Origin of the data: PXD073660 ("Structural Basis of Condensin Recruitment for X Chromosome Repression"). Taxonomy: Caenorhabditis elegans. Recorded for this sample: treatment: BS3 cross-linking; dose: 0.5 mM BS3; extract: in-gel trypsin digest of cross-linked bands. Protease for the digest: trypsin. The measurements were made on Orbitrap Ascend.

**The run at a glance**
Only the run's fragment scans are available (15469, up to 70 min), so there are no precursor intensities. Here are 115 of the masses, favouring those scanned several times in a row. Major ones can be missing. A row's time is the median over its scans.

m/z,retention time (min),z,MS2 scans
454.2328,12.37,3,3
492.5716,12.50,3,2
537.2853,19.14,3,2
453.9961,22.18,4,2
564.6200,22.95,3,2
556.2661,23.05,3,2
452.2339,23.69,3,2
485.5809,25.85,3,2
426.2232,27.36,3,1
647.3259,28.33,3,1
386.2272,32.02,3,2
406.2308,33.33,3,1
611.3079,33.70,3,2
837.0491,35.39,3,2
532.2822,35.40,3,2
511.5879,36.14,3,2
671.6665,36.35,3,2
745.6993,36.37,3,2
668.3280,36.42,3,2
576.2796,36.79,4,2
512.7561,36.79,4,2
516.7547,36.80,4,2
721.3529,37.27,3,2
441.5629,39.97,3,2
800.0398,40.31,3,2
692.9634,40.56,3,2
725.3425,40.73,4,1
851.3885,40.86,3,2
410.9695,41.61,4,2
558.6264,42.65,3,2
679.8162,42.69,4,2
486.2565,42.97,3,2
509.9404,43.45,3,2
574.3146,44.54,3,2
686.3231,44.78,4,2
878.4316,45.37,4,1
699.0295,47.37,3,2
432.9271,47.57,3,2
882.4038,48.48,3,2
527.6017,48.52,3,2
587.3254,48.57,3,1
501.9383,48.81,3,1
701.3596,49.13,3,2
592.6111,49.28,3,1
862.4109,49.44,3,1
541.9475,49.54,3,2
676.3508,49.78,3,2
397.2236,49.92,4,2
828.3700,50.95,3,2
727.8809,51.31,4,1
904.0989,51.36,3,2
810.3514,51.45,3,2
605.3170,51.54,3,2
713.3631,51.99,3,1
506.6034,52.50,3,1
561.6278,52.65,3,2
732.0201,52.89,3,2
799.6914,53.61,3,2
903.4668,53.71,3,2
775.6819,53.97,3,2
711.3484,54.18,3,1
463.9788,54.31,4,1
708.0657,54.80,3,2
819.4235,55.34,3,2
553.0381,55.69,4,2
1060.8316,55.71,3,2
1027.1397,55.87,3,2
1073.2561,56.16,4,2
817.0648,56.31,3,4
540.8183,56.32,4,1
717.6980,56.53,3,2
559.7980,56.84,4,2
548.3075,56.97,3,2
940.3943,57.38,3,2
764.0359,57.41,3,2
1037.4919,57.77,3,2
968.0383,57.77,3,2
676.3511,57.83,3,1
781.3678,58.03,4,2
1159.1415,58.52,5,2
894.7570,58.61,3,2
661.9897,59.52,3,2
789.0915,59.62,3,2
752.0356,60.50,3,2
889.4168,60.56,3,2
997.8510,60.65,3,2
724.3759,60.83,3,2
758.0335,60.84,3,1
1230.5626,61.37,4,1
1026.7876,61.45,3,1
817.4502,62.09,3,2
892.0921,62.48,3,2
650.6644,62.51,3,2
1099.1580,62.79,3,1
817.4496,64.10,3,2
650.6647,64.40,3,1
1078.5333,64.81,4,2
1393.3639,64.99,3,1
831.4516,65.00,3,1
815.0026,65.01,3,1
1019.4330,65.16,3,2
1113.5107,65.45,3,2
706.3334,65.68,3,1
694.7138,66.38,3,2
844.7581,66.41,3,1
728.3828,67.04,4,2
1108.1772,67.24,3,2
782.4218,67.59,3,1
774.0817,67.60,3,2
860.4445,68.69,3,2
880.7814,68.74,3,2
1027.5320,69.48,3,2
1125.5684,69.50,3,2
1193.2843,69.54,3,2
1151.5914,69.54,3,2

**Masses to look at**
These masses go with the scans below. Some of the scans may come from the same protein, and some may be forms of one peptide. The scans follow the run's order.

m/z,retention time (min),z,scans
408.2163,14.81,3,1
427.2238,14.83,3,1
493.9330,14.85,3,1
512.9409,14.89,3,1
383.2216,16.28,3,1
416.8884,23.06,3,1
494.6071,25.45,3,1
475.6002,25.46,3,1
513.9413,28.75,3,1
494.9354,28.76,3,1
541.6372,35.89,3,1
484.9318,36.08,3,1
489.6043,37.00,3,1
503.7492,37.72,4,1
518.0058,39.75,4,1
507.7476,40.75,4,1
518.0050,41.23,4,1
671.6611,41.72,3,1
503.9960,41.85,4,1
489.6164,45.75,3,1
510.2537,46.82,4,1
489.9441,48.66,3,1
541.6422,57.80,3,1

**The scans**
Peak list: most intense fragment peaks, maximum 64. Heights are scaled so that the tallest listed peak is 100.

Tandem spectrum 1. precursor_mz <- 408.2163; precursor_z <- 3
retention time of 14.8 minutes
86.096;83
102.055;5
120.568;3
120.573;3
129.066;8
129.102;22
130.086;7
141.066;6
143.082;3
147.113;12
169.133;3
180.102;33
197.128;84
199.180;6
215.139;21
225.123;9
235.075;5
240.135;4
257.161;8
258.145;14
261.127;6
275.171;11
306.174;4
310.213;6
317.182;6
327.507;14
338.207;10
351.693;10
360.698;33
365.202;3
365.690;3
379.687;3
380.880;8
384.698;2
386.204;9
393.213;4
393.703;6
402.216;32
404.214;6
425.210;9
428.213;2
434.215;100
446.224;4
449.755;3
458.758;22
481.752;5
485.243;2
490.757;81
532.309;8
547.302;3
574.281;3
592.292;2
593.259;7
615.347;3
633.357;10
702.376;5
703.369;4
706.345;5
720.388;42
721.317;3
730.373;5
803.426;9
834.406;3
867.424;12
Peak identities: y(1) (147.113); y(2) (275.171); y(3) (404.214); y(4) (532.309); y(5) (633.357); y(5)^2+ (317.182); y(6) (720.388); y(6)^2+ (360.698); y(7) (867.424); y(7)^2+ (434.215); y(8)^2+ (490.757); y(8)^3+ (327.507); y(9)^2+ (547.302); y(9)^3+ (365.202); y(1)-H2O (129.102); y(1)-NH3 (130.086); y(2)-H2O (257.161); y(2)-NH3 (258.145); y(3)-H2O (386.204); y(5)-H2O (615.347); y(6)-H2O (702.376); y(6)-NH3 (703.369); y(6)-H2O^2+ (351.693); y(7)-CH4SO (803.426); y(7)-H2O^2+ (425.210); y(8)-CH4SO^2+ (458.758); y(8)-H2O^2+ (481.752); b(2)-H2O (225.123); b(3)-H2O (338.207); b(4)-H2O (485.243); a(1) (102.055); a(2) (215.139); parent-H2O^3+ (402.216); internal-M[+15.9949]S (235.075); internal-IM[+15.9949] (261.127); internal-STKE (446.224); L/I immonium (86.096)
Peptide: ELIM[+15.9949]STKEQK
Reliability: 0.99

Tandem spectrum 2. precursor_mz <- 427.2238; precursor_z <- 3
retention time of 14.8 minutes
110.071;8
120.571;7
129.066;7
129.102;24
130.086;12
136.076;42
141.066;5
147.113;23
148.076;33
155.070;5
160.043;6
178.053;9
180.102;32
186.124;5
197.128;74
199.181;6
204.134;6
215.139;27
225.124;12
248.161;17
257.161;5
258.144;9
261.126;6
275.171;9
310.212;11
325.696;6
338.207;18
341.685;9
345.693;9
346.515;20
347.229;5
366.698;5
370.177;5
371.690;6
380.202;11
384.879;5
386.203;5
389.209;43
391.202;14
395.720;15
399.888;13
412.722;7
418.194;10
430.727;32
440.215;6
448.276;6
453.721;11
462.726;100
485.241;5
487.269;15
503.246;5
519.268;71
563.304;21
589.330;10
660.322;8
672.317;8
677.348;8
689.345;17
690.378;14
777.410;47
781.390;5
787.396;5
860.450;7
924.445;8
Relative to scan 1, this peptide measures about 57.02 Da heavier. The peaks in common include that scan's y(1) and y(2). Moved by the same mass, divided by the ion's charge: that scan's y(4) to 589.330, y(5) to 690.378, y(5)^2+ to 345.693, y(6) to 777.410, y(6)^2+ to 389.209.
Peak identities: y(1) (147.113); y(2) (275.171); y(4) (589.330); y(5) (690.378); y(5)^2+ (345.693); y(6) (777.410); y(6)^2+ (389.209); y(7) (924.445); y(7)^2+ (462.726); y(8)^2+ (519.268); y(8)^3+ (346.515); y(1)-H2O (129.102); y(1)-NH3 (130.086); y(2)-H2O (257.161); y(2)-NH3 (258.144); y(3)-H2O (386.203); y(6)-H2O^2+ (380.202); y(7)-CH4SO (860.450); y(7)-CH4SO^2+ (430.727); y(7)-H2O^2+ (453.721); y(8)-CH4SO^2+ (487.269); b(2)-H2O (225.124); b(3)-H2O (338.207); b(4)-H2O (485.241); a(2) (215.139); internal-IM[+15.9949] (261.126); internal-STK[+57.0215]E (503.246)
Peptide: ELIM[+15.9949]STK[+57.0215]EQK
Reliability: 0.75
Next best: something unlisted (prob. 0.25)

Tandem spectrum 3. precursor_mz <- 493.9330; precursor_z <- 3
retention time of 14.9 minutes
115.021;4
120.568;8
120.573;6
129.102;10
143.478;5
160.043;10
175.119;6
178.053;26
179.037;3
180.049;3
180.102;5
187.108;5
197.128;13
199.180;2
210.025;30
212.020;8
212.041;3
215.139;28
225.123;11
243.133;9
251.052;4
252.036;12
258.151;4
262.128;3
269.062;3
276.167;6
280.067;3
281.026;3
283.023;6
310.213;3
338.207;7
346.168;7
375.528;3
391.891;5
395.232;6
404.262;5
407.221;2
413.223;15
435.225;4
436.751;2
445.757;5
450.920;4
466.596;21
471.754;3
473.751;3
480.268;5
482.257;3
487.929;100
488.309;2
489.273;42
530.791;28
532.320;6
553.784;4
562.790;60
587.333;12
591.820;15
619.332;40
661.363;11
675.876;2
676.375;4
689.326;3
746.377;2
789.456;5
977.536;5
Against scan 1, this peptide measures about 257.15 Da heavier. Shifted by that mass, divided by the ion's charge: that scan's y(1) to 404.262 (y(3) here), y(2) to 532.320 (y(4) here), y(3) to 661.363 (y(5) here), y(4) to 789.456 (y(6) here), y(5)^2+ to 445.757 (y(7)^2+ here).
Peak identities: y(1) (175.119); y(2) (276.167); y(3) (404.262); y(4) (532.320); y(5) (661.363); y(6) (789.456); y(6)^2+ (395.232); y(7)^2+ (445.757); y(8) (977.536); y(8)^2+ (489.273); y(9)^2+ (562.790); y(9)^3+ (375.528); y(10)^2+ (619.332); y(10)^3+ (413.223); y(11)^2+ (675.876); y(11)^3+ (450.920); b(2) (243.133); y(7)-H2O^2+ (436.751); y(8)-H2O^2+ (480.268); y(9)-CH4SO^2+ (530.791); y(9)-H2O^2+ (553.784); y(10)-CH4SO^2+ (587.333); b(2)-H2O (225.123); b(3)-H2O (338.207); a(2) (215.139); parent-H2O^3+ (487.929); y(11)^2+ M+1 (676.375)
Peptide: ELIM[+15.9949]STKEQKTR
Reliability: 0.99

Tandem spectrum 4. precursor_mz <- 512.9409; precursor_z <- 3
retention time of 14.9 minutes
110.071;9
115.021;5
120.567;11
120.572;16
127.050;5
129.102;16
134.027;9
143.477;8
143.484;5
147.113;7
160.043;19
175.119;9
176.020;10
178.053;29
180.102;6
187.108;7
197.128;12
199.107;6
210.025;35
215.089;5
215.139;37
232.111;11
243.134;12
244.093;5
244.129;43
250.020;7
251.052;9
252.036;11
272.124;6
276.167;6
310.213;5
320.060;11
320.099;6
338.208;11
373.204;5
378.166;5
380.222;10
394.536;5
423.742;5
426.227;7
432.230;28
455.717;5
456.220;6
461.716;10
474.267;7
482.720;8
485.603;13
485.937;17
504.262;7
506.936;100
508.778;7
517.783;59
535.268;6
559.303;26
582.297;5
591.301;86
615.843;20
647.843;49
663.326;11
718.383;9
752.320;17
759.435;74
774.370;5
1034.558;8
Relative to scan 3, this peptide measures about 57.02 Da heavier. Recurring here: scan 3's b(2), y(1) and y(2). Shifted by that mass, divided by the ion's charge: scan 3's y(5) to 718.383, y(6)^2+ to 423.742, y(7)^2+ to 474.267, y(8) to 1034.558, y(8)^2+ to 517.783.
Peak identities: y(1) (175.119); y(2) (276.167); y(5) (718.383); y(6)^2+ (423.742); y(7)^2+ (474.267); y(8) (1034.558); y(8)^2+ (517.783); y(9)^2+ (591.301); y(9)^3+ (394.536); y(10)^2+ (647.843); y(10)^3+ (432.230); b(2) (243.134); y(8)-H2O^2+ (508.778); y(9)-CH4SO^2+ (559.303); y(9)-H2O^2+ (582.297); y(10)-CH4SO^2+ (615.843); b(3)-H2O (338.208); a(2) (215.139); parent-H2O^3+ (506.936)
Peptide: ELIM[+15.9949]STKEQK[+57.0215]TR
Reliability: 0.60
Next best: ELIM[+15.9949]STKE[+57.0215]QKTR (prob. 0.15); something unlisted (prob. 0.25)

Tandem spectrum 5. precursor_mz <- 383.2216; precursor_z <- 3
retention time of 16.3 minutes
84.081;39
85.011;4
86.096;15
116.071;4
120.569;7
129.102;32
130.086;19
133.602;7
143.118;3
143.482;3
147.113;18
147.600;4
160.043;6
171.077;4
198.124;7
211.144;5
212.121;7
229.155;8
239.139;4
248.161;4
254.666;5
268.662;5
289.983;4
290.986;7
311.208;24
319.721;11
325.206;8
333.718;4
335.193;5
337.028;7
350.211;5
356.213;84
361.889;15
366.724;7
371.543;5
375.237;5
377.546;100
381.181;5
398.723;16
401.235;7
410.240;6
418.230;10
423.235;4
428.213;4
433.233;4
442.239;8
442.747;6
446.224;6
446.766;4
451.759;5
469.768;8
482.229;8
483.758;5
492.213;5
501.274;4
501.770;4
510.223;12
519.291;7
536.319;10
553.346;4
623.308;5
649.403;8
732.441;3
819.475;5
Peak identities: y(1) (147.113); y(2) (248.161); y(3) (335.193); y(4) (482.229); b(4) (553.346); b(5)^2+ (333.718); b(8)^2+ (501.274); y(1)-H2O (129.102); y(1)-NH3 (130.086); y(2)-NH3^2+ (116.071); y(4)-CH4SO (418.230); b(2)-NH3^2+ (147.600); b(3)-NH3 (423.235); b(3)-NH3^2+ (212.121); b(4)-NH3 (536.319); b(4)-NH3^2+ (268.662); b(5)-NH3 (649.403); b(5)-NH3^2+ (325.206); b(6)-NH3^2+ (398.723); b(7)-NH3^2+ (442.239); parent-CH4SO^3+ (361.889); parent-NH3^3+ (377.546); K-NH3 immonium (84.081); L/I immonium (86.096); b(8)^2+ M+1 (501.770)
Peptide: [+26.0157]-KRELIM[+15.9949]STK
Reliability: 0.60
Next best: something unlisted (prob. 0.40)

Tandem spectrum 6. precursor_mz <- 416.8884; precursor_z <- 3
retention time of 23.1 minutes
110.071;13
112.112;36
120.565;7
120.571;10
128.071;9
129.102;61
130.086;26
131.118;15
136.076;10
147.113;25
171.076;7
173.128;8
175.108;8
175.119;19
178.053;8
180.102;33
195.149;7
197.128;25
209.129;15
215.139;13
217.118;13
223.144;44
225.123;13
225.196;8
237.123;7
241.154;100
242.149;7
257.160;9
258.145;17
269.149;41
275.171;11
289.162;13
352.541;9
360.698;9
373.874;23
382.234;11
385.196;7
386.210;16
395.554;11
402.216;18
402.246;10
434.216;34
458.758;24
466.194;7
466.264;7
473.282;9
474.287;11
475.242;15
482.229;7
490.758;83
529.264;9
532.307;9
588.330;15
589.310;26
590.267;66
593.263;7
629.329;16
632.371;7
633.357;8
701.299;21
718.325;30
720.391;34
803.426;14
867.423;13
Relative to scan 1, this peptide measures about 26.02 Da heavier. Shared peaks include scan 1's y(2), y(4), y(5), y(6), y(6)^2+, y(7), y(7)^2+ and y(8)^2+.
Peak identities: y(1) (147.113); y(2) (275.171); y(4) (532.307); y(5) (633.357); y(6) (720.391); y(6)^2+ (360.698); y(7) (867.423); y(7)^2+ (434.216); y(8)^2+ (490.758); b(2) (269.149); b(3) (382.234); b(4) (529.264); y(1)-H2O (129.102); y(1)-NH3 (130.086); y(2)-H2O (257.160); y(2)-NH3 (258.145); y(7)-CH4SO (803.426); y(7)-CH4SO^2+ (402.216); y(8)-CH4SO^2+ (458.758); a(1) (128.071); a(2) (241.154); parent-CH4SO^3+ (395.554)
Peptide: [+26.0157]-ELIM[+15.9949]STKEQK
Reliability: 0.85
Next best: something unlisted (prob. 0.15)

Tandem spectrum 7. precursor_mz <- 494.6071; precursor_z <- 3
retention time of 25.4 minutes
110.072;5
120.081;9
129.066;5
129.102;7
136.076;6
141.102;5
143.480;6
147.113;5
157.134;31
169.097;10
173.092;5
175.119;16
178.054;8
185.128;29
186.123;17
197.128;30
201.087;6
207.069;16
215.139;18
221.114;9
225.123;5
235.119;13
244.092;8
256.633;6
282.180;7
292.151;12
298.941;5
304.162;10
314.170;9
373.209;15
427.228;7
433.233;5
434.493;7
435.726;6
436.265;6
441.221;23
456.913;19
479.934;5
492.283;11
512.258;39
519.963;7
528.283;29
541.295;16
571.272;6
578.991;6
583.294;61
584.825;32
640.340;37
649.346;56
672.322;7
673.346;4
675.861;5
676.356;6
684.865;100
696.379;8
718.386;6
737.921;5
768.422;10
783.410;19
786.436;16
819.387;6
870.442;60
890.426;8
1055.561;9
Peak identities: y(1) (175.119); y(2) (304.162); y(3) (441.221); y(3)^2+ (221.114); y(4) (512.258); y(4)^2+ (256.633); y(5) (583.294); y(5)^2+ (292.151); y(6) (696.379); y(7) (783.410); y(8) (870.442); y(8)^2+ (435.726); y(9) (1055.561); y(9)^2+ (528.283); y(10)^2+ (584.825); y(11)^2+ (649.346); y(11)^3+ (433.233); y(12)^2+ (684.865); y(12)^3+ (456.913); b(2) (185.128); b(3) (314.170); b(7) (786.436); y(11)-H2O^2+ (640.340); y(12)-H2O^2+ (675.861); y(12)-NH3^2+ (676.356); b(7)-H2O (768.422); a(2) (157.134); internal-AE-CO (173.092); internal-AE (201.087); H immonium (110.072)
Peptide: IAELK[+57.0215]SSIAAHER
Reliability: 0.90

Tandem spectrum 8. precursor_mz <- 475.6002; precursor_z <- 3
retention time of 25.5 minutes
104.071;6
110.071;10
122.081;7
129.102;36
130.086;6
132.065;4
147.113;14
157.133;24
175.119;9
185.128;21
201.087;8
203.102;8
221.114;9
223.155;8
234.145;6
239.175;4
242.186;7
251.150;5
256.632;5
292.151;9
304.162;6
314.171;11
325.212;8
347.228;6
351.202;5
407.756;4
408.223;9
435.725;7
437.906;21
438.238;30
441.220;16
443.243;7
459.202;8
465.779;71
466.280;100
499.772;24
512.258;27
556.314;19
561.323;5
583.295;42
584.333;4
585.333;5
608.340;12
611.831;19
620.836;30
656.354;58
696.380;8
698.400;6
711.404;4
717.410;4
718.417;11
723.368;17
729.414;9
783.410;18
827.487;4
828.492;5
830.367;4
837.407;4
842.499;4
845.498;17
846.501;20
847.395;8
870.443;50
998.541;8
Against scan 7, this peptide measures about 57.02 Da lighter. The peaks in common include that scan's y(4), y(4)^2+, y(5), y(5)^2+, y(6), y(7), y(8) and y(8)^2+. Shifted by that mass, divided by the ion's charge: scan 7's b(7) to 729.414, y(9) to 998.541, y(9)^2+ to 499.772, y(10)^2+ to 556.314, y(11)^2+ to 620.836.
Peak identities: y(1) (175.119); y(2) (304.162); y(3) (441.220); y(3)^2+ (221.114); y(4) (512.258); y(4)^2+ (256.632); y(5) (583.295); y(5)^2+ (292.151); y(6) (696.380); y(7) (783.410); y(8) (870.443); y(8)^2+ (435.725); y(9) (998.541); y(9)^2+ (499.772); y(10)^2+ (556.314); y(11)^2+ (620.836); y(12)^2+ (656.354); y(12)^3+ (437.906); b(2) (185.128); b(3) (314.171); b(7) (729.414); b(8) (842.499); b(11)^2+ (561.323); y(11)-H2O^2+ (611.831); b(7)-H2O (711.404); a(2) (157.133); internal-AE (201.087); internal-LK (242.186); H immonium (110.071); y(12)^3+ M+1 (438.238)
Peptide: IAELKSSIAAHER
Reliability: 0.99

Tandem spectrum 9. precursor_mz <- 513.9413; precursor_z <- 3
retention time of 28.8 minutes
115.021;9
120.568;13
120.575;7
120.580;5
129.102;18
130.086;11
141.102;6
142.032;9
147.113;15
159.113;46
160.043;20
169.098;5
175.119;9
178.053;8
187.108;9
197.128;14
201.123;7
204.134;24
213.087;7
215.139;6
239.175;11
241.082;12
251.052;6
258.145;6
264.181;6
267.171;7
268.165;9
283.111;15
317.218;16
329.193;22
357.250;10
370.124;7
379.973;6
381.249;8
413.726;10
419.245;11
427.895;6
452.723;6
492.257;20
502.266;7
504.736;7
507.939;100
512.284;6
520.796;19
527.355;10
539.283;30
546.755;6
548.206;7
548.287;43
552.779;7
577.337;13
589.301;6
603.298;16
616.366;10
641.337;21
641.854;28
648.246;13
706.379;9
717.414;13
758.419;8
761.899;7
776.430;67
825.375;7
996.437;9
Peak identities: no assignments
Peptide: no confident match

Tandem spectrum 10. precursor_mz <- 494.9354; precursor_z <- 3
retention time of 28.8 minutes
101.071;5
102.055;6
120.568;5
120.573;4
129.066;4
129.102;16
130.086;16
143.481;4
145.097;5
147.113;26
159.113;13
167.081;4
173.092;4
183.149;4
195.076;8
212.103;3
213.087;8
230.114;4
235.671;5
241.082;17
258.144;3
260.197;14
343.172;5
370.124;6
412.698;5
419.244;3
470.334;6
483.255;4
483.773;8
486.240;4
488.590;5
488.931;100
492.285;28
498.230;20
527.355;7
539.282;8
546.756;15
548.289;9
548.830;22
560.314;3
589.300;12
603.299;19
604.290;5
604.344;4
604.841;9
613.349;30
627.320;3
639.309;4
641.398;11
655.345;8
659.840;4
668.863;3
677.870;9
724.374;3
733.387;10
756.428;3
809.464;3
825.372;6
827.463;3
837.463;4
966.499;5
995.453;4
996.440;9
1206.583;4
Peak identities: y(1) (147.113); y(2) (260.197); y(4) (470.334); y(4)^2+ (235.671); y(5) (527.355); y(6) (641.398); y(7) (756.428); y(8) (827.463); y(9)^2+ (492.285); y(10)^2+ (548.830); y(11)^2+ (613.349); y(12)^2+ (677.870); y(1)-H2O (129.102); y(1)-NH3 (130.086); y(9)-NH3^2+ (483.773); y(11)-H2O^2+ (604.344); y(11)-NH3^2+ (604.841); y(12)-H2O^2+ (668.863); b(2)-NH3 (241.082); b(3)-NH3 (370.124); b(5)-NH3 (639.309); b(7)-NH3 (825.372); b(7)-H2O^2+ (412.698); b(9)-H2O (995.453); b(9)-NH3 (996.440); b(9)-H2O^2+ (498.230); b(10)-H2O^2+ (546.756); b(11)-NH3 (1206.583); b(11)-H2O^2+ (603.299); b(12)-H2O^2+ (659.840); a(1) (101.071); a(2) (230.114); parent-H2O^3+ (488.931); internal-RAD (343.172); E immonium (102.055)
Peptide: QEEIRADNGPIIK
Reliability: 0.99

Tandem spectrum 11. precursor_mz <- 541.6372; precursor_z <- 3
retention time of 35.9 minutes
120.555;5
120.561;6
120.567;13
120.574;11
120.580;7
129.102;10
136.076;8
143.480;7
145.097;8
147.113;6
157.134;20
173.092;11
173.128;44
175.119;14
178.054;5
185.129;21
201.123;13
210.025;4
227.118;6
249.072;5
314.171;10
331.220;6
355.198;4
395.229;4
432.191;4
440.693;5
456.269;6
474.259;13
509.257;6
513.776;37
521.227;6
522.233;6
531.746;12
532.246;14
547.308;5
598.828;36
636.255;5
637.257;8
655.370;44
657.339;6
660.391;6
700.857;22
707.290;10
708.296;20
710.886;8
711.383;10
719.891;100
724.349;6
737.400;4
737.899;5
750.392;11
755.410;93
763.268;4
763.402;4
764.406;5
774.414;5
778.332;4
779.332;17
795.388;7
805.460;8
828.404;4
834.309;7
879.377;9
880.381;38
Against scan 7, the neutral mass is about 141.09 Da heavier. Recurring here: scan 7's b(2), b(3) and y(1). Shifted by that mass, divided by the ion's charge: scan 7's y(9)^2+ to 598.828 (y(10)^2+ here), y(10)^2+ to 655.370 (y(11)^2+ here), y(11)^2+ to 719.891 (y(12)^2+ here), y(12)^2+ to 755.410 (y(13)^2+ here).
Peak identities: y(1) (175.119); y(2) (331.220); y(9)^2+ (513.776); y(10)^2+ (598.828); y(11)^2+ (655.370); y(12)^2+ (719.891); y(13)^2+ (755.410); b(2) (185.129); b(3) (314.171); y(12)-H2O^2+ (710.886); y(12)-NH3^2+ (711.383); a(2) (157.134); internal-SI-CO (173.128); internal-SI (201.123)
Peptide: IAELK[+42.0106]SSIAAHERR
Reliability: 0.90

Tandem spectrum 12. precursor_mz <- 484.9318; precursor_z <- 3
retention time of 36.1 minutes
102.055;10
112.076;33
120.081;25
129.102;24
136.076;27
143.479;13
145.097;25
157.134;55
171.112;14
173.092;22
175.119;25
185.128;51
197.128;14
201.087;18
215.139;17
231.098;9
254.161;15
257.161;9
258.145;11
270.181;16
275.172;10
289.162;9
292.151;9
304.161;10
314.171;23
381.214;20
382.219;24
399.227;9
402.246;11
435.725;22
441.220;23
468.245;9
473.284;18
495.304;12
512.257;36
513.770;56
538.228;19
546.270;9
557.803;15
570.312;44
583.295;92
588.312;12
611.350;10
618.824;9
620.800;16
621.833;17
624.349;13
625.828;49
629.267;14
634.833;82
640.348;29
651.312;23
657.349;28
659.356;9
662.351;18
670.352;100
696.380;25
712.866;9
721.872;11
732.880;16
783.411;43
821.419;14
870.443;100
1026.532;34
Relative to scan 8, this peptide measures about 27.99 Da heavier. The peaks in common include scan 8's y(3), y(4), y(5), y(5)^2+, y(6), y(7), y(8) and y(8)^2+. Shifted by that mass, divided by the ion's charge: that scan's y(9) to 1026.532, y(9)^2+ to 513.770, y(10)^2+ to 570.312, y(11)^2+ to 634.833, y(12)^2+ to 670.352.
Peak identities: y(1) (175.119); y(2) (304.161); y(3) (441.220); y(4) (512.257); y(5) (583.295); y(5)^2+ (292.151); y(6) (696.380); y(7) (783.411); y(8) (870.443); y(8)^2+ (435.725); y(9) (1026.532); y(9)^2+ (513.770); y(10)^2+ (570.312); y(11)^2+ (634.833); y(12)^2+ (670.352); b(2) (185.128); b(3) (314.171); y(11)-H2O^2+ (625.828); a(2) (157.134); internal-AE-CO (173.092); internal-AE (201.087); internal-LK[+27.9949] (270.181); E immonium (102.055)
Peptide: IAELK[+27.9949]SSIAAHER
Reliability: 0.90

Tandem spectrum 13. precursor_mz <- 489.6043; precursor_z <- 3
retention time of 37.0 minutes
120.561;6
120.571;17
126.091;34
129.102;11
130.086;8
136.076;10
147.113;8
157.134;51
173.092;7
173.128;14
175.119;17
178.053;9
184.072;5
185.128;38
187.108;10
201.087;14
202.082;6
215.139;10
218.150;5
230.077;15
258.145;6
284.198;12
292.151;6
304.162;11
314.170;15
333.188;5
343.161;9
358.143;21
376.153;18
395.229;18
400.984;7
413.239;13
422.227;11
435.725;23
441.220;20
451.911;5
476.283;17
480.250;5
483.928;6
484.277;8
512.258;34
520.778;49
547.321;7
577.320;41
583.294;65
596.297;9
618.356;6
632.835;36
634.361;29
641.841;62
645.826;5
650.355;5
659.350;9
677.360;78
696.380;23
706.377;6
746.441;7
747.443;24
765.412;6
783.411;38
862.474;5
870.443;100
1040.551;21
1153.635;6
Against scan 7, this peptide measures about 15.01 Da lighter. The peaks in common include scan 7's y(3), y(4), y(5), y(5)^2+, y(6), y(7), y(8) and y(8)^2+. Moved by the same mass, divided by the ion's charge: scan 7's y(9) to 1040.551, y(9)^2+ to 520.778, y(10)^2+ to 577.320, y(11)^2+ to 641.841, y(12)^2+ to 677.360.
Peak identities: y(1) (175.119); y(2) (304.162); y(3) (441.220); y(4) (512.258); y(5) (583.294); y(5)^2+ (292.151); y(6) (696.380); y(7) (783.411); y(8) (870.443); y(8)^2+ (435.725); y(9) (1040.551); y(9)^2+ (520.778); y(10) (1153.635); y(10)^2+ (577.320); y(11)^2+ (641.841); y(12)^2+ (677.360); y(12)^3+ (451.911); b(2) (185.128); b(3) (314.170); y(11)-H2O^2+ (632.835); a(2) (157.134); parent-NH3^3+ (483.928); internal-AE-CO (173.092); internal-AE (201.087); internal-K[+42.0106]S (258.145); internal-LK[+42.0106] (284.198); internal-ELK[+42.0106]-H2O (395.229); internal-ELK[+42.0106] (413.239); internal-AELK[+42.0106] (484.277); K(ac)-NH3 immonium (126.091)
Peptide: IAELK[+42.0106]SSIAAHER
Reliability: 0.90

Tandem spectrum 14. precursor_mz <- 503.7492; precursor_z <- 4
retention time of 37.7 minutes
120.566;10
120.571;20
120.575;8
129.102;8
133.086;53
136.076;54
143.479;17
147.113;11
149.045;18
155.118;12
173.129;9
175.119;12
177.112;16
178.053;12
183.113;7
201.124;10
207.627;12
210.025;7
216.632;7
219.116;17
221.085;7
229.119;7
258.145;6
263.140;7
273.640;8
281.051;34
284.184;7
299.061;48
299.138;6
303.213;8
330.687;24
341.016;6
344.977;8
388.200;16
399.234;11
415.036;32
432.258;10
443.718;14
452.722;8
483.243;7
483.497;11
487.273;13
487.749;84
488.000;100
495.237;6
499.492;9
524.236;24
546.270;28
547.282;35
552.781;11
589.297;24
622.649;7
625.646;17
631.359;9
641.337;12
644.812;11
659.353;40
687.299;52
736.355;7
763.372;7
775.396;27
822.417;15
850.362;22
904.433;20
Peak identities: y(1) (175.119); y(2) (303.213); y(3) (432.258); y(3)^2+ (216.632); y(4) (547.282); y(5)^2+ (330.687); y(6) (775.396); y(6)^2+ (388.200); y(7) (904.433); y(7)^2+ (452.722); y(9)^2+ (552.781); y(14)^3+ (589.297); y(3)-H2O^2+ (207.627); y(7)-H2O^2+ (443.718); b(2)-CH4SO (183.113); b(9)-NH3^2+ (546.270); a(2) (219.116); parent-CH4SO^4+ (487.749); parent-NH3^4+ (499.492); Y immonium (136.076); parent-CH4SO^4+ M+1 (488.000)
Peptide: M[+15.9949]VNYREVTVEDLDEKR
Reliability: 0.99

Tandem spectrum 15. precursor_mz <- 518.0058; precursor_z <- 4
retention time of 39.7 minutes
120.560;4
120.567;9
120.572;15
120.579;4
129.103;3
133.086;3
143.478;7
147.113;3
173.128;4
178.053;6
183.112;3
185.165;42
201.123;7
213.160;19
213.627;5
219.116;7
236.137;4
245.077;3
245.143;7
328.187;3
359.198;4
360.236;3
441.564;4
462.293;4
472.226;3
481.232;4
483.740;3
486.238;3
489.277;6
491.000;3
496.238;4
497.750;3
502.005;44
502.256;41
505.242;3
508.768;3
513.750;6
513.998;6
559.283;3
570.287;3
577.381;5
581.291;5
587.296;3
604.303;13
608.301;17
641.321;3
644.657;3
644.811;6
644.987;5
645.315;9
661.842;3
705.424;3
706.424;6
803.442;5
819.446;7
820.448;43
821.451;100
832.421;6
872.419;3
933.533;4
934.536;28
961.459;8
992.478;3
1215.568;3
Relative to scan 14, this peptide measures about 57.03 Da heavier. Moved by the same mass, divided by the ion's charge: that scan's y(2) to 360.236, y(3) to 489.277, y(3)^2+ to 245.143, y(4) to 604.303, y(5)^2+ to 359.198.
Peak identities: y(2) (360.236); y(3) (489.277); y(3)^2+ (245.143); y(4) (604.303); y(5)^2+ (359.198); y(6) (832.421); y(7) (961.459); y(7)^2+ (481.232); y(9)^2+ (581.291); y(13)^3+ (570.287); y(14)^3+ (608.301); y(15)^3+ (641.321); b(8)^2+ (505.242); y(3)-H2O^2+ (236.137); y(7)-H2O^2+ (472.226); b(2)-CH4SO (183.112); b(8)-H2O^2+ (496.238); a(2) (219.116); parent-CH4SO^4+ (502.005); parent-NH3^4+ (513.750); parent-CH4SO^4+ M+1 (502.256); parent-NH3^4+ M+1 (513.998)
Peptide: M[+15.9949]VNYREVTVEDLDEK[+57.0215]R
Reliability: 0.70
Next best: something unlisted (prob. 0.30)

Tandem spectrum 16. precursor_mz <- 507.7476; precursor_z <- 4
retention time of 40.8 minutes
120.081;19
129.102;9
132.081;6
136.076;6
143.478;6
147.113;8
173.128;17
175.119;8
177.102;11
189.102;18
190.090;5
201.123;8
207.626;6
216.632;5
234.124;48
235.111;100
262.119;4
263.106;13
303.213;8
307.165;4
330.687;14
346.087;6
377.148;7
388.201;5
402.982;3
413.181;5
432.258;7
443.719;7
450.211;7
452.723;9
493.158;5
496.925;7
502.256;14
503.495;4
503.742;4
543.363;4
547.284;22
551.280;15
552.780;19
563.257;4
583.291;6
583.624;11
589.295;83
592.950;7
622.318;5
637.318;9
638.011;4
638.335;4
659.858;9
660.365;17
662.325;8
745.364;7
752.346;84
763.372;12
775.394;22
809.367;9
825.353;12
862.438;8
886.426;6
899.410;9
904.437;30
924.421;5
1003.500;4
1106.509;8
Compared with scan 14, the neutral mass is about 15.99 Da heavier. Shared peaks include scan 14's y(4), y(5)^2+, y(6), y(6)^2+, y(7), y(7)^2+, y(9)^2+ and y(14)^3+.
Peak identities: y(1) (175.119); y(2) (303.213); y(3) (432.258); y(3)^2+ (216.632); y(4) (547.284); y(5) (660.365); y(5)^2+ (330.687); y(6) (775.394); y(6)^2+ (388.201); y(7) (904.437); y(7)^2+ (452.723); y(8) (1003.500); y(8)^2+ (502.256); y(9)^2+ (552.780); y(12)^3+ (496.925); y(13)^3+ (551.280); y(14)^3+ (589.295); y(15)^3+ (622.318); b(2) (263.106); b(3) (377.148); b(6) (825.353); b(6)^2+ (413.181); b(7) (924.421); y(3)-H2O^2+ (207.626); y(7)-H2O (886.426); y(7)-H2O^2+ (443.719); a(2) (235.111); parent-NH3^4+ (503.495); internal-VT-CO (173.128); internal-VT (201.123); internal-NYRE (563.257); Y immonium (136.076); parent-NH3^4+ M+1 (503.742)
Peptide: M[+31.9898]VNYREVTVEDLDEKR
Reliability: 0.90

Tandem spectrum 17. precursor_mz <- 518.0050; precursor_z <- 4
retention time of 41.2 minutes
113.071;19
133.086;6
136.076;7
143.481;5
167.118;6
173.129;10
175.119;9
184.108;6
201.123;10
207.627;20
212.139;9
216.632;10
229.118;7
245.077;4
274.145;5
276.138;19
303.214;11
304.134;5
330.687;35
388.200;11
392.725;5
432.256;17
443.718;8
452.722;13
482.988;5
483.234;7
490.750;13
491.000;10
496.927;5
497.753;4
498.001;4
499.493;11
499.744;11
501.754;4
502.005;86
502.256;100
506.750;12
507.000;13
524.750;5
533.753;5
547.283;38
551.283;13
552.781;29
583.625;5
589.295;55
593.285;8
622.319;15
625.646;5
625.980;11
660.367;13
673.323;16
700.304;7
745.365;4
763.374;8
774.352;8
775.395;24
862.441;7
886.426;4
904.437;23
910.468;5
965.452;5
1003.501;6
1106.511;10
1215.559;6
Relative to scan 14, the neutral mass is about 57.02 Da heavier. Shared peaks include scan 14's y(4), y(5)^2+, y(6), y(6)^2+, y(7), y(7)^2+, y(9)^2+ and y(14)^3+.
Peak identities: y(1) (175.119); y(2) (303.214); y(3) (432.256); y(3)^2+ (216.632); y(4) (547.283); y(4)^2+ (274.145); y(5) (660.367); y(5)^2+ (330.687); y(6) (775.395); y(6)^2+ (388.200); y(7) (904.437); y(7)^2+ (452.722); y(8) (1003.501); y(8)^2+ (502.256); y(9)^2+ (552.781); y(12)^3+ (496.927); y(13)^3+ (551.283); y(14)^3+ (589.295); y(15)^3+ (622.319); b(2) (304.134); b(7) (965.452); b(7)^2+ (483.234); b(8)^2+ (533.753); y(3)-H2O^2+ (207.627); y(7)-H2O (886.426); y(7)-H2O^2+ (443.718); b(8)-H2O^2+ (524.750); a(2) (276.138); parent-CH4SO^4+ (502.005); internal-VT-CO (173.129); internal-VT (201.123); internal-EV (229.118); internal-ED (245.077); Y immonium (136.076)
Peptide: [+57.0215]-M[+15.9949]VNYREVTVEDLDEKR
Reliability: 0.80
Next best: something unlisted (prob. 0.20)

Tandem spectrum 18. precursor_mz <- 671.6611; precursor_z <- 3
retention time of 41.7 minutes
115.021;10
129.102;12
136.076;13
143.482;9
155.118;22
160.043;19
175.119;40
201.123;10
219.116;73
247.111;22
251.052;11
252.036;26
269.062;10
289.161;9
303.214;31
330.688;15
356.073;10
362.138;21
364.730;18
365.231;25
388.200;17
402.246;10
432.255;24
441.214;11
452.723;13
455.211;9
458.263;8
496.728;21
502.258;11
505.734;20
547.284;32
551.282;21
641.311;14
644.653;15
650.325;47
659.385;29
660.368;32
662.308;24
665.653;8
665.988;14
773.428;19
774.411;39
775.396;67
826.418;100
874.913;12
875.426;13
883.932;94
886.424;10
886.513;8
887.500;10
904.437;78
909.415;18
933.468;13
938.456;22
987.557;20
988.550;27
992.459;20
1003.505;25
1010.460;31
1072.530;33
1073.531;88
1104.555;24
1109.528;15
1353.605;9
Against scan 14, the neutral mass is about 0.99 Da heavier. The peaks in common include scan 14's y(2), y(3), y(4), y(5)^2+, y(6), y(6)^2+, y(7) and y(7)^2+.
Peak identities: y(1) (175.119); y(2) (303.214); y(3) (432.255); y(4) (547.284); y(5) (660.368); y(5)^2+ (330.688); y(6) (775.396); y(6)^2+ (388.200); y(7) (904.437); y(7)^2+ (452.723); y(8) (1003.505); y(8)^2+ (502.258); y(9) (1104.555); y(13)^2+ (826.418); y(13)^3+ (551.282); y(14)^2+ (883.932); y(15)^2+ (933.468); b(2) (247.111); b(3) (362.138); b(7) (909.415); b(7)^2+ (455.211); b(8) (1010.460); b(8)^2+ (505.734); b(9) (1109.528); b(11) (1353.605); y(7)-H2O (886.424); y(14)-NH3^2+ (875.426); b(8)-H2O (992.459); b(8)-H2O^2+ (496.728); a(2) (219.116); parent-CH4SO^3+ (650.325); parent-H2O^3+ (665.653); parent-NH3^3+ (665.988); internal-VT (201.123); Y immonium (136.076)
Peptide: M[+15.9949]VN[+0.9840]YREVTVEDLDEKR
Reliability: 0.99

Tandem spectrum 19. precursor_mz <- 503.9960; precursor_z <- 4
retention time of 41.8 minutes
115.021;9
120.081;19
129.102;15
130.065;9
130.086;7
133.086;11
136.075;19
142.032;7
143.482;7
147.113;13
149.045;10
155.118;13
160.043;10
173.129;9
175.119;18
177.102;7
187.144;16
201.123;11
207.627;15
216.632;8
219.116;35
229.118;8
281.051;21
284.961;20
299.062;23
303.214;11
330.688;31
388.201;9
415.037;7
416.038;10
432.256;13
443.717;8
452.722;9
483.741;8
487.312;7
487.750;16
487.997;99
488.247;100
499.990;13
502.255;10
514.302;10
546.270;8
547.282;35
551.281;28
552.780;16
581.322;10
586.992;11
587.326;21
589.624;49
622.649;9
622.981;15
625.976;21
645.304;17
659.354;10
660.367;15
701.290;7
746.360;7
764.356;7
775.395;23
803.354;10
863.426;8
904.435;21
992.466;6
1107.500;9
Same neutral mass as scan 18, in a different charge state and at about the same time. Recurring here: scan 18's y(5), y(5)^2+, y(6), y(6)^2+, y(7), y(7)^2+, y(8)^2+ and y(13)^3+.
Peak identities: y(1) (175.119); y(2) (303.214); y(3) (432.256); y(3)^2+ (216.632); y(4) (547.282); y(5) (660.367); y(5)^2+ (330.688); y(6) (775.395); y(6)^2+ (388.201); y(7) (904.435); y(7)^2+ (452.722); y(8)^2+ (502.255); y(9)^2+ (552.780); y(13)^3+ (551.281); y(14)^3+ (589.624); y(15)^3+ (622.649); y(3)-H2O^2+ (207.627); y(7)-H2O^2+ (443.717); a(2) (219.116); parent-CH4SO^4+ (487.997); Y immonium (136.075); parent-CH4SO^4+ M+1 (488.247); y(15)^3+ M+1 (622.981)
Peptide: M[+15.9949]VN[+0.9840]YREVTVEDLDEKR
Reliability: 0.90

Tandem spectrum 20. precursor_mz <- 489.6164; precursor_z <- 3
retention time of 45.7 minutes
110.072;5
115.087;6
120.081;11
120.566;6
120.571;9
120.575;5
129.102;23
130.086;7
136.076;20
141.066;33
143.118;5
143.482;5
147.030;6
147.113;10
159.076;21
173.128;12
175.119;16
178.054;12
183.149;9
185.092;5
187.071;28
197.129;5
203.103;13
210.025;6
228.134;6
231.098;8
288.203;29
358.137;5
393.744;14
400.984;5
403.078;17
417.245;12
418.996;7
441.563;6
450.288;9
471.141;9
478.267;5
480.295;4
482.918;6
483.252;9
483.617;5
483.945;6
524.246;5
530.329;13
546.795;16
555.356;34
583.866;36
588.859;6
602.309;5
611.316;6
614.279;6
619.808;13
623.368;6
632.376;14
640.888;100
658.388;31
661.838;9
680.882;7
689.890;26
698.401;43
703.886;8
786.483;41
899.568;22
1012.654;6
Peak identities: y(1) (175.119); y(2) (288.203); y(3) (417.245); y(4) (530.329); y(5) (658.388); y(6) (786.483); y(6)^2+ (393.744); y(7) (899.568); y(7)^2+ (450.288); y(8) (1012.654); y(9)^2+ (555.356); y(10)^2+ (583.866); y(11)^2+ (640.888); y(12)^2+ (698.401); b(2) (187.071); b(4) (358.137); y(11)-NH3^2+ (632.376); y(12)-NH3^2+ (689.890); a(2) (159.076); parent-H2O^3+ (483.617); parent-NH3^3+ (483.945)
Peptide: ADNGPIIKQLEIR
Reliability: 0.99

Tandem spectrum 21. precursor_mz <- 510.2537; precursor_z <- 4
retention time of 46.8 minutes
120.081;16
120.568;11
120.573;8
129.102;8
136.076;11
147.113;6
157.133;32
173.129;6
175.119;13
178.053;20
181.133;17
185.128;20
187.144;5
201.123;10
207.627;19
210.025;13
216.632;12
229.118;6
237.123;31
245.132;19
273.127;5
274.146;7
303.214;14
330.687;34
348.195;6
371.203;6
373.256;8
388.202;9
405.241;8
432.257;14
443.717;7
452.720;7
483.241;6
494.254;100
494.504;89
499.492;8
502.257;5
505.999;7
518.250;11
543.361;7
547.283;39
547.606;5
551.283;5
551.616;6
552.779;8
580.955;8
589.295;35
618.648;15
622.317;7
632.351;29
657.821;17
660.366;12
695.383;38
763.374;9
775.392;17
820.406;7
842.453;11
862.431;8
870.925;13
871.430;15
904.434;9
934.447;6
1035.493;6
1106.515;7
Against scan 16, the neutral mass is about 10.02 Da heavier. Shared peaks include scan 16's y(6)^2+, y(7), y(7)^2+, y(8)^2+, y(9)^2+, y(13)^3+, y(14)^3+ and y(15)^3+. Shifted by that mass: scan 16's b(2) to 273.127, b(7) to 934.447.
Peak identities: y(1) (175.119); y(2) (303.214); y(3) (432.257); y(3)^2+ (216.632); y(4) (547.283); y(4)^2+ (274.146); y(5) (660.366); y(5)^2+ (330.687); y(6) (775.392); y(6)^2+ (388.202); y(7) (904.434); y(7)^2+ (452.720); y(8)^2+ (502.257); y(9)^2+ (552.779); y(13)^3+ (551.283); y(14)^3+ (589.295); y(15)^3+ (622.317); b(2) (273.127); b(7) (934.447); b(8) (1035.493); b(8)^2+ (518.250); y(3)-H2O^2+ (207.627); y(7)-H2O^2+ (443.717); a(2) (245.132); parent-NH3^4+ (505.999); Y immonium (136.076); y(13)^3+ M+1 (551.616)
Peptide: [+42.0106]-MVNYREVTVEDLDEKR
Reliability: 0.80
Next best: something unlisted (prob. 0.20)

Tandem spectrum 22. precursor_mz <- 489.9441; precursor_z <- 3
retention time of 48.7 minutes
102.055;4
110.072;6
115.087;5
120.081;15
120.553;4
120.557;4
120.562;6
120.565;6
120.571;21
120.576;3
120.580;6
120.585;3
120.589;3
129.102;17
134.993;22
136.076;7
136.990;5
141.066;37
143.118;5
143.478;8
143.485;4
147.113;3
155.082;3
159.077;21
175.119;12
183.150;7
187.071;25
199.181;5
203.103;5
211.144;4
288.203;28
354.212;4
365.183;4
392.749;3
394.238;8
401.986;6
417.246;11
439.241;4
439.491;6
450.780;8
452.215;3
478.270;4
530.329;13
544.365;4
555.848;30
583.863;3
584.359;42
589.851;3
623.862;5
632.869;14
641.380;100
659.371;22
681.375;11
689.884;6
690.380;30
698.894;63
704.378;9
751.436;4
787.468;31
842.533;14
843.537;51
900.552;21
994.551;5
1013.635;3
Compared with scan 20, the neutral mass is about 0.98 Da heavier. Recurring here: that scan's b(2), y(1), y(2), y(3) and y(4). Shifted by that mass, divided by the ion's charge: scan 20's y(5) to 659.371, y(6) to 787.468, y(6)^2+ to 394.238, y(7) to 900.552, y(7)^2+ to 450.780.
Peak identities: y(1) (175.119); y(2) (288.203); y(3) (417.246); y(4) (530.329); y(5) (659.371); y(6) (787.468); y(6)^2+ (394.238); y(7) (900.552); y(7)^2+ (450.780); y(8) (1013.635); y(9)^2+ (555.848); y(10)^2+ (584.359); y(11)^2+ (641.380); y(12)^2+ (698.894); b(2) (187.071); y(11)-NH3^2+ (632.869); y(12)-H2O^2+ (689.884); y(12)-NH3^2+ (690.380); a(2) (159.077); internal-GP (155.082); internal-PI-CO (183.150); internal-PI (211.144); E immonium (102.055)
Peptide: ADNGPIIKQ[+0.9840]LEIR
Reliability: 0.99

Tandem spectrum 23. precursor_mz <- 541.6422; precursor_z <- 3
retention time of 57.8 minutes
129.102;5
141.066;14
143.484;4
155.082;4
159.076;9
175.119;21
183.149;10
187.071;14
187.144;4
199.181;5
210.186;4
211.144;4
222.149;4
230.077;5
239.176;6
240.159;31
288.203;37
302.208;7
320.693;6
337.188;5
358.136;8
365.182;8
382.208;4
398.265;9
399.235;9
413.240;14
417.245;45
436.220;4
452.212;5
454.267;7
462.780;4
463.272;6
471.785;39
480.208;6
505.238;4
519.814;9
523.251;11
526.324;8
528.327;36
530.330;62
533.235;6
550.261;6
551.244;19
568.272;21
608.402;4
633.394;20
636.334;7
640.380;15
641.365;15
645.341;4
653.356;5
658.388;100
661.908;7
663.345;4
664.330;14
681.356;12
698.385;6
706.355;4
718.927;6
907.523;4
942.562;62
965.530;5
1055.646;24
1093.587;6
Peak identities: y(7) (942.562); y(7)^2+ (471.785); y(8) (1055.646); y(8)^2+ (528.327); y(10)^2+ (633.394); y(11)^2+ (661.908); y(12)^2+ (718.927); b(2) (187.071); b(4) (358.136); b(6) (568.272); b(7) (681.356); y(1)-H2O (129.102); y(7)-H2O^2+ (462.780); y(7)-NH3^2+ (463.272); y(8)-NH3^2+ (519.814); b(6)-H2O (550.261); b(6)-NH3 (551.244); b(7)-H2O (663.345); b(7)-NH3 (664.330); a(2) (159.076); a(7) (653.356); internal-NGPI (382.208); internal-EIR (399.235)
Peptide: ADNGPIIK[+27.9949]QLEIRK
Reliability: 0.25
Next best: ADNGPIIKQLEIRK[+27.9949] (prob. 0.10); something unlisted (prob. 0.65)

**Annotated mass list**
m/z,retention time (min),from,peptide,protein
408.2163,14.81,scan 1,ELIM[+15.9949]STKEQK,dpy-27
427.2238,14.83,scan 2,ELIM[+15.9949]STK[+57.0215]EQK (uncertain),"dpy-27, if the peptide is right"
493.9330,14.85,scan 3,ELIM[+15.9949]STKEQKTR,dpy-27
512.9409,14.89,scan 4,ELIM[+15.9949]STKEQK[+57.0215]TR (uncertain),"dpy-27, if the peptide is right"
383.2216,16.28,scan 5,[+26.0157]-KRELIM[+15.9949]STK (uncertain),"dpy-27, if the peptide is right"
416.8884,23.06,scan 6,[+26.0157]-ELIM[+15.9949]STKEQK,dpy-27
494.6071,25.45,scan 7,IAELK[+57.0215]SSIAAHER,dpy-27
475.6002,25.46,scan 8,IAELKSSIAAHER,dpy-27
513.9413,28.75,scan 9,no label,-
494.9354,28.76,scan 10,QEEIRADNGPIIK,dpy-27
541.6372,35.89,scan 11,IAELK[+42.0106]SSIAAHERR,dpy-27
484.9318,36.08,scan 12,IAELK[+27.9949]SSIAAHER,dpy-27
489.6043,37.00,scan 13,IAELK[+42.0106]SSIAAHER,dpy-27
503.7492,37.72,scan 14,M[+15.9949]VNYREVTVEDLDEKR,dpy-27
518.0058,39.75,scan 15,M[+15.9949]VNYREVTVEDLDEK[+57.0215]R (uncertain),"dpy-27, if the peptide is right"
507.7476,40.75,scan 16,M[+31.9898]VNYREVTVEDLDEKR,dpy-27
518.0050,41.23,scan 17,[+57.0215]-M[+15.9949]VNYREVTVEDLDEKR (uncertain),"dpy-27, if the peptide is right"
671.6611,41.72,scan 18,M[+15.9949]VN[+0.9840]YREVTVEDLDEKR,dpy-27
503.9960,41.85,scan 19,M[+15.9949]VN[+0.9840]YREVTVEDLDEKR,dpy-27
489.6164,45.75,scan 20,ADNGPIIKQLEIR,dpy-27
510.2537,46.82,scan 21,[+42.0106]-MVNYREVTVEDLDEKR (uncertain),"dpy-27, if the peptide is right"
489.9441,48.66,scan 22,ADNGPIIKQ[+0.9840]LEIR,dpy-27
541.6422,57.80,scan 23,ADNGPIIK[+27.9949]QLEIRK (only a guess),"dpy-27, if the peptide is right"

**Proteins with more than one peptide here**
- Scans 1, 3, 6, 7, 8, 10, 11, 12, 13, 14, 16, 18, 19, 20 and 22: 7 peptides of Chromosome condensation protein dpy-27 (dpy-27, P48996). These scans cover residues 811-828 and 831-872 of its 1469 residues. Scans 2, 4, 5, 15, 17, 21 and 23 may belong here too.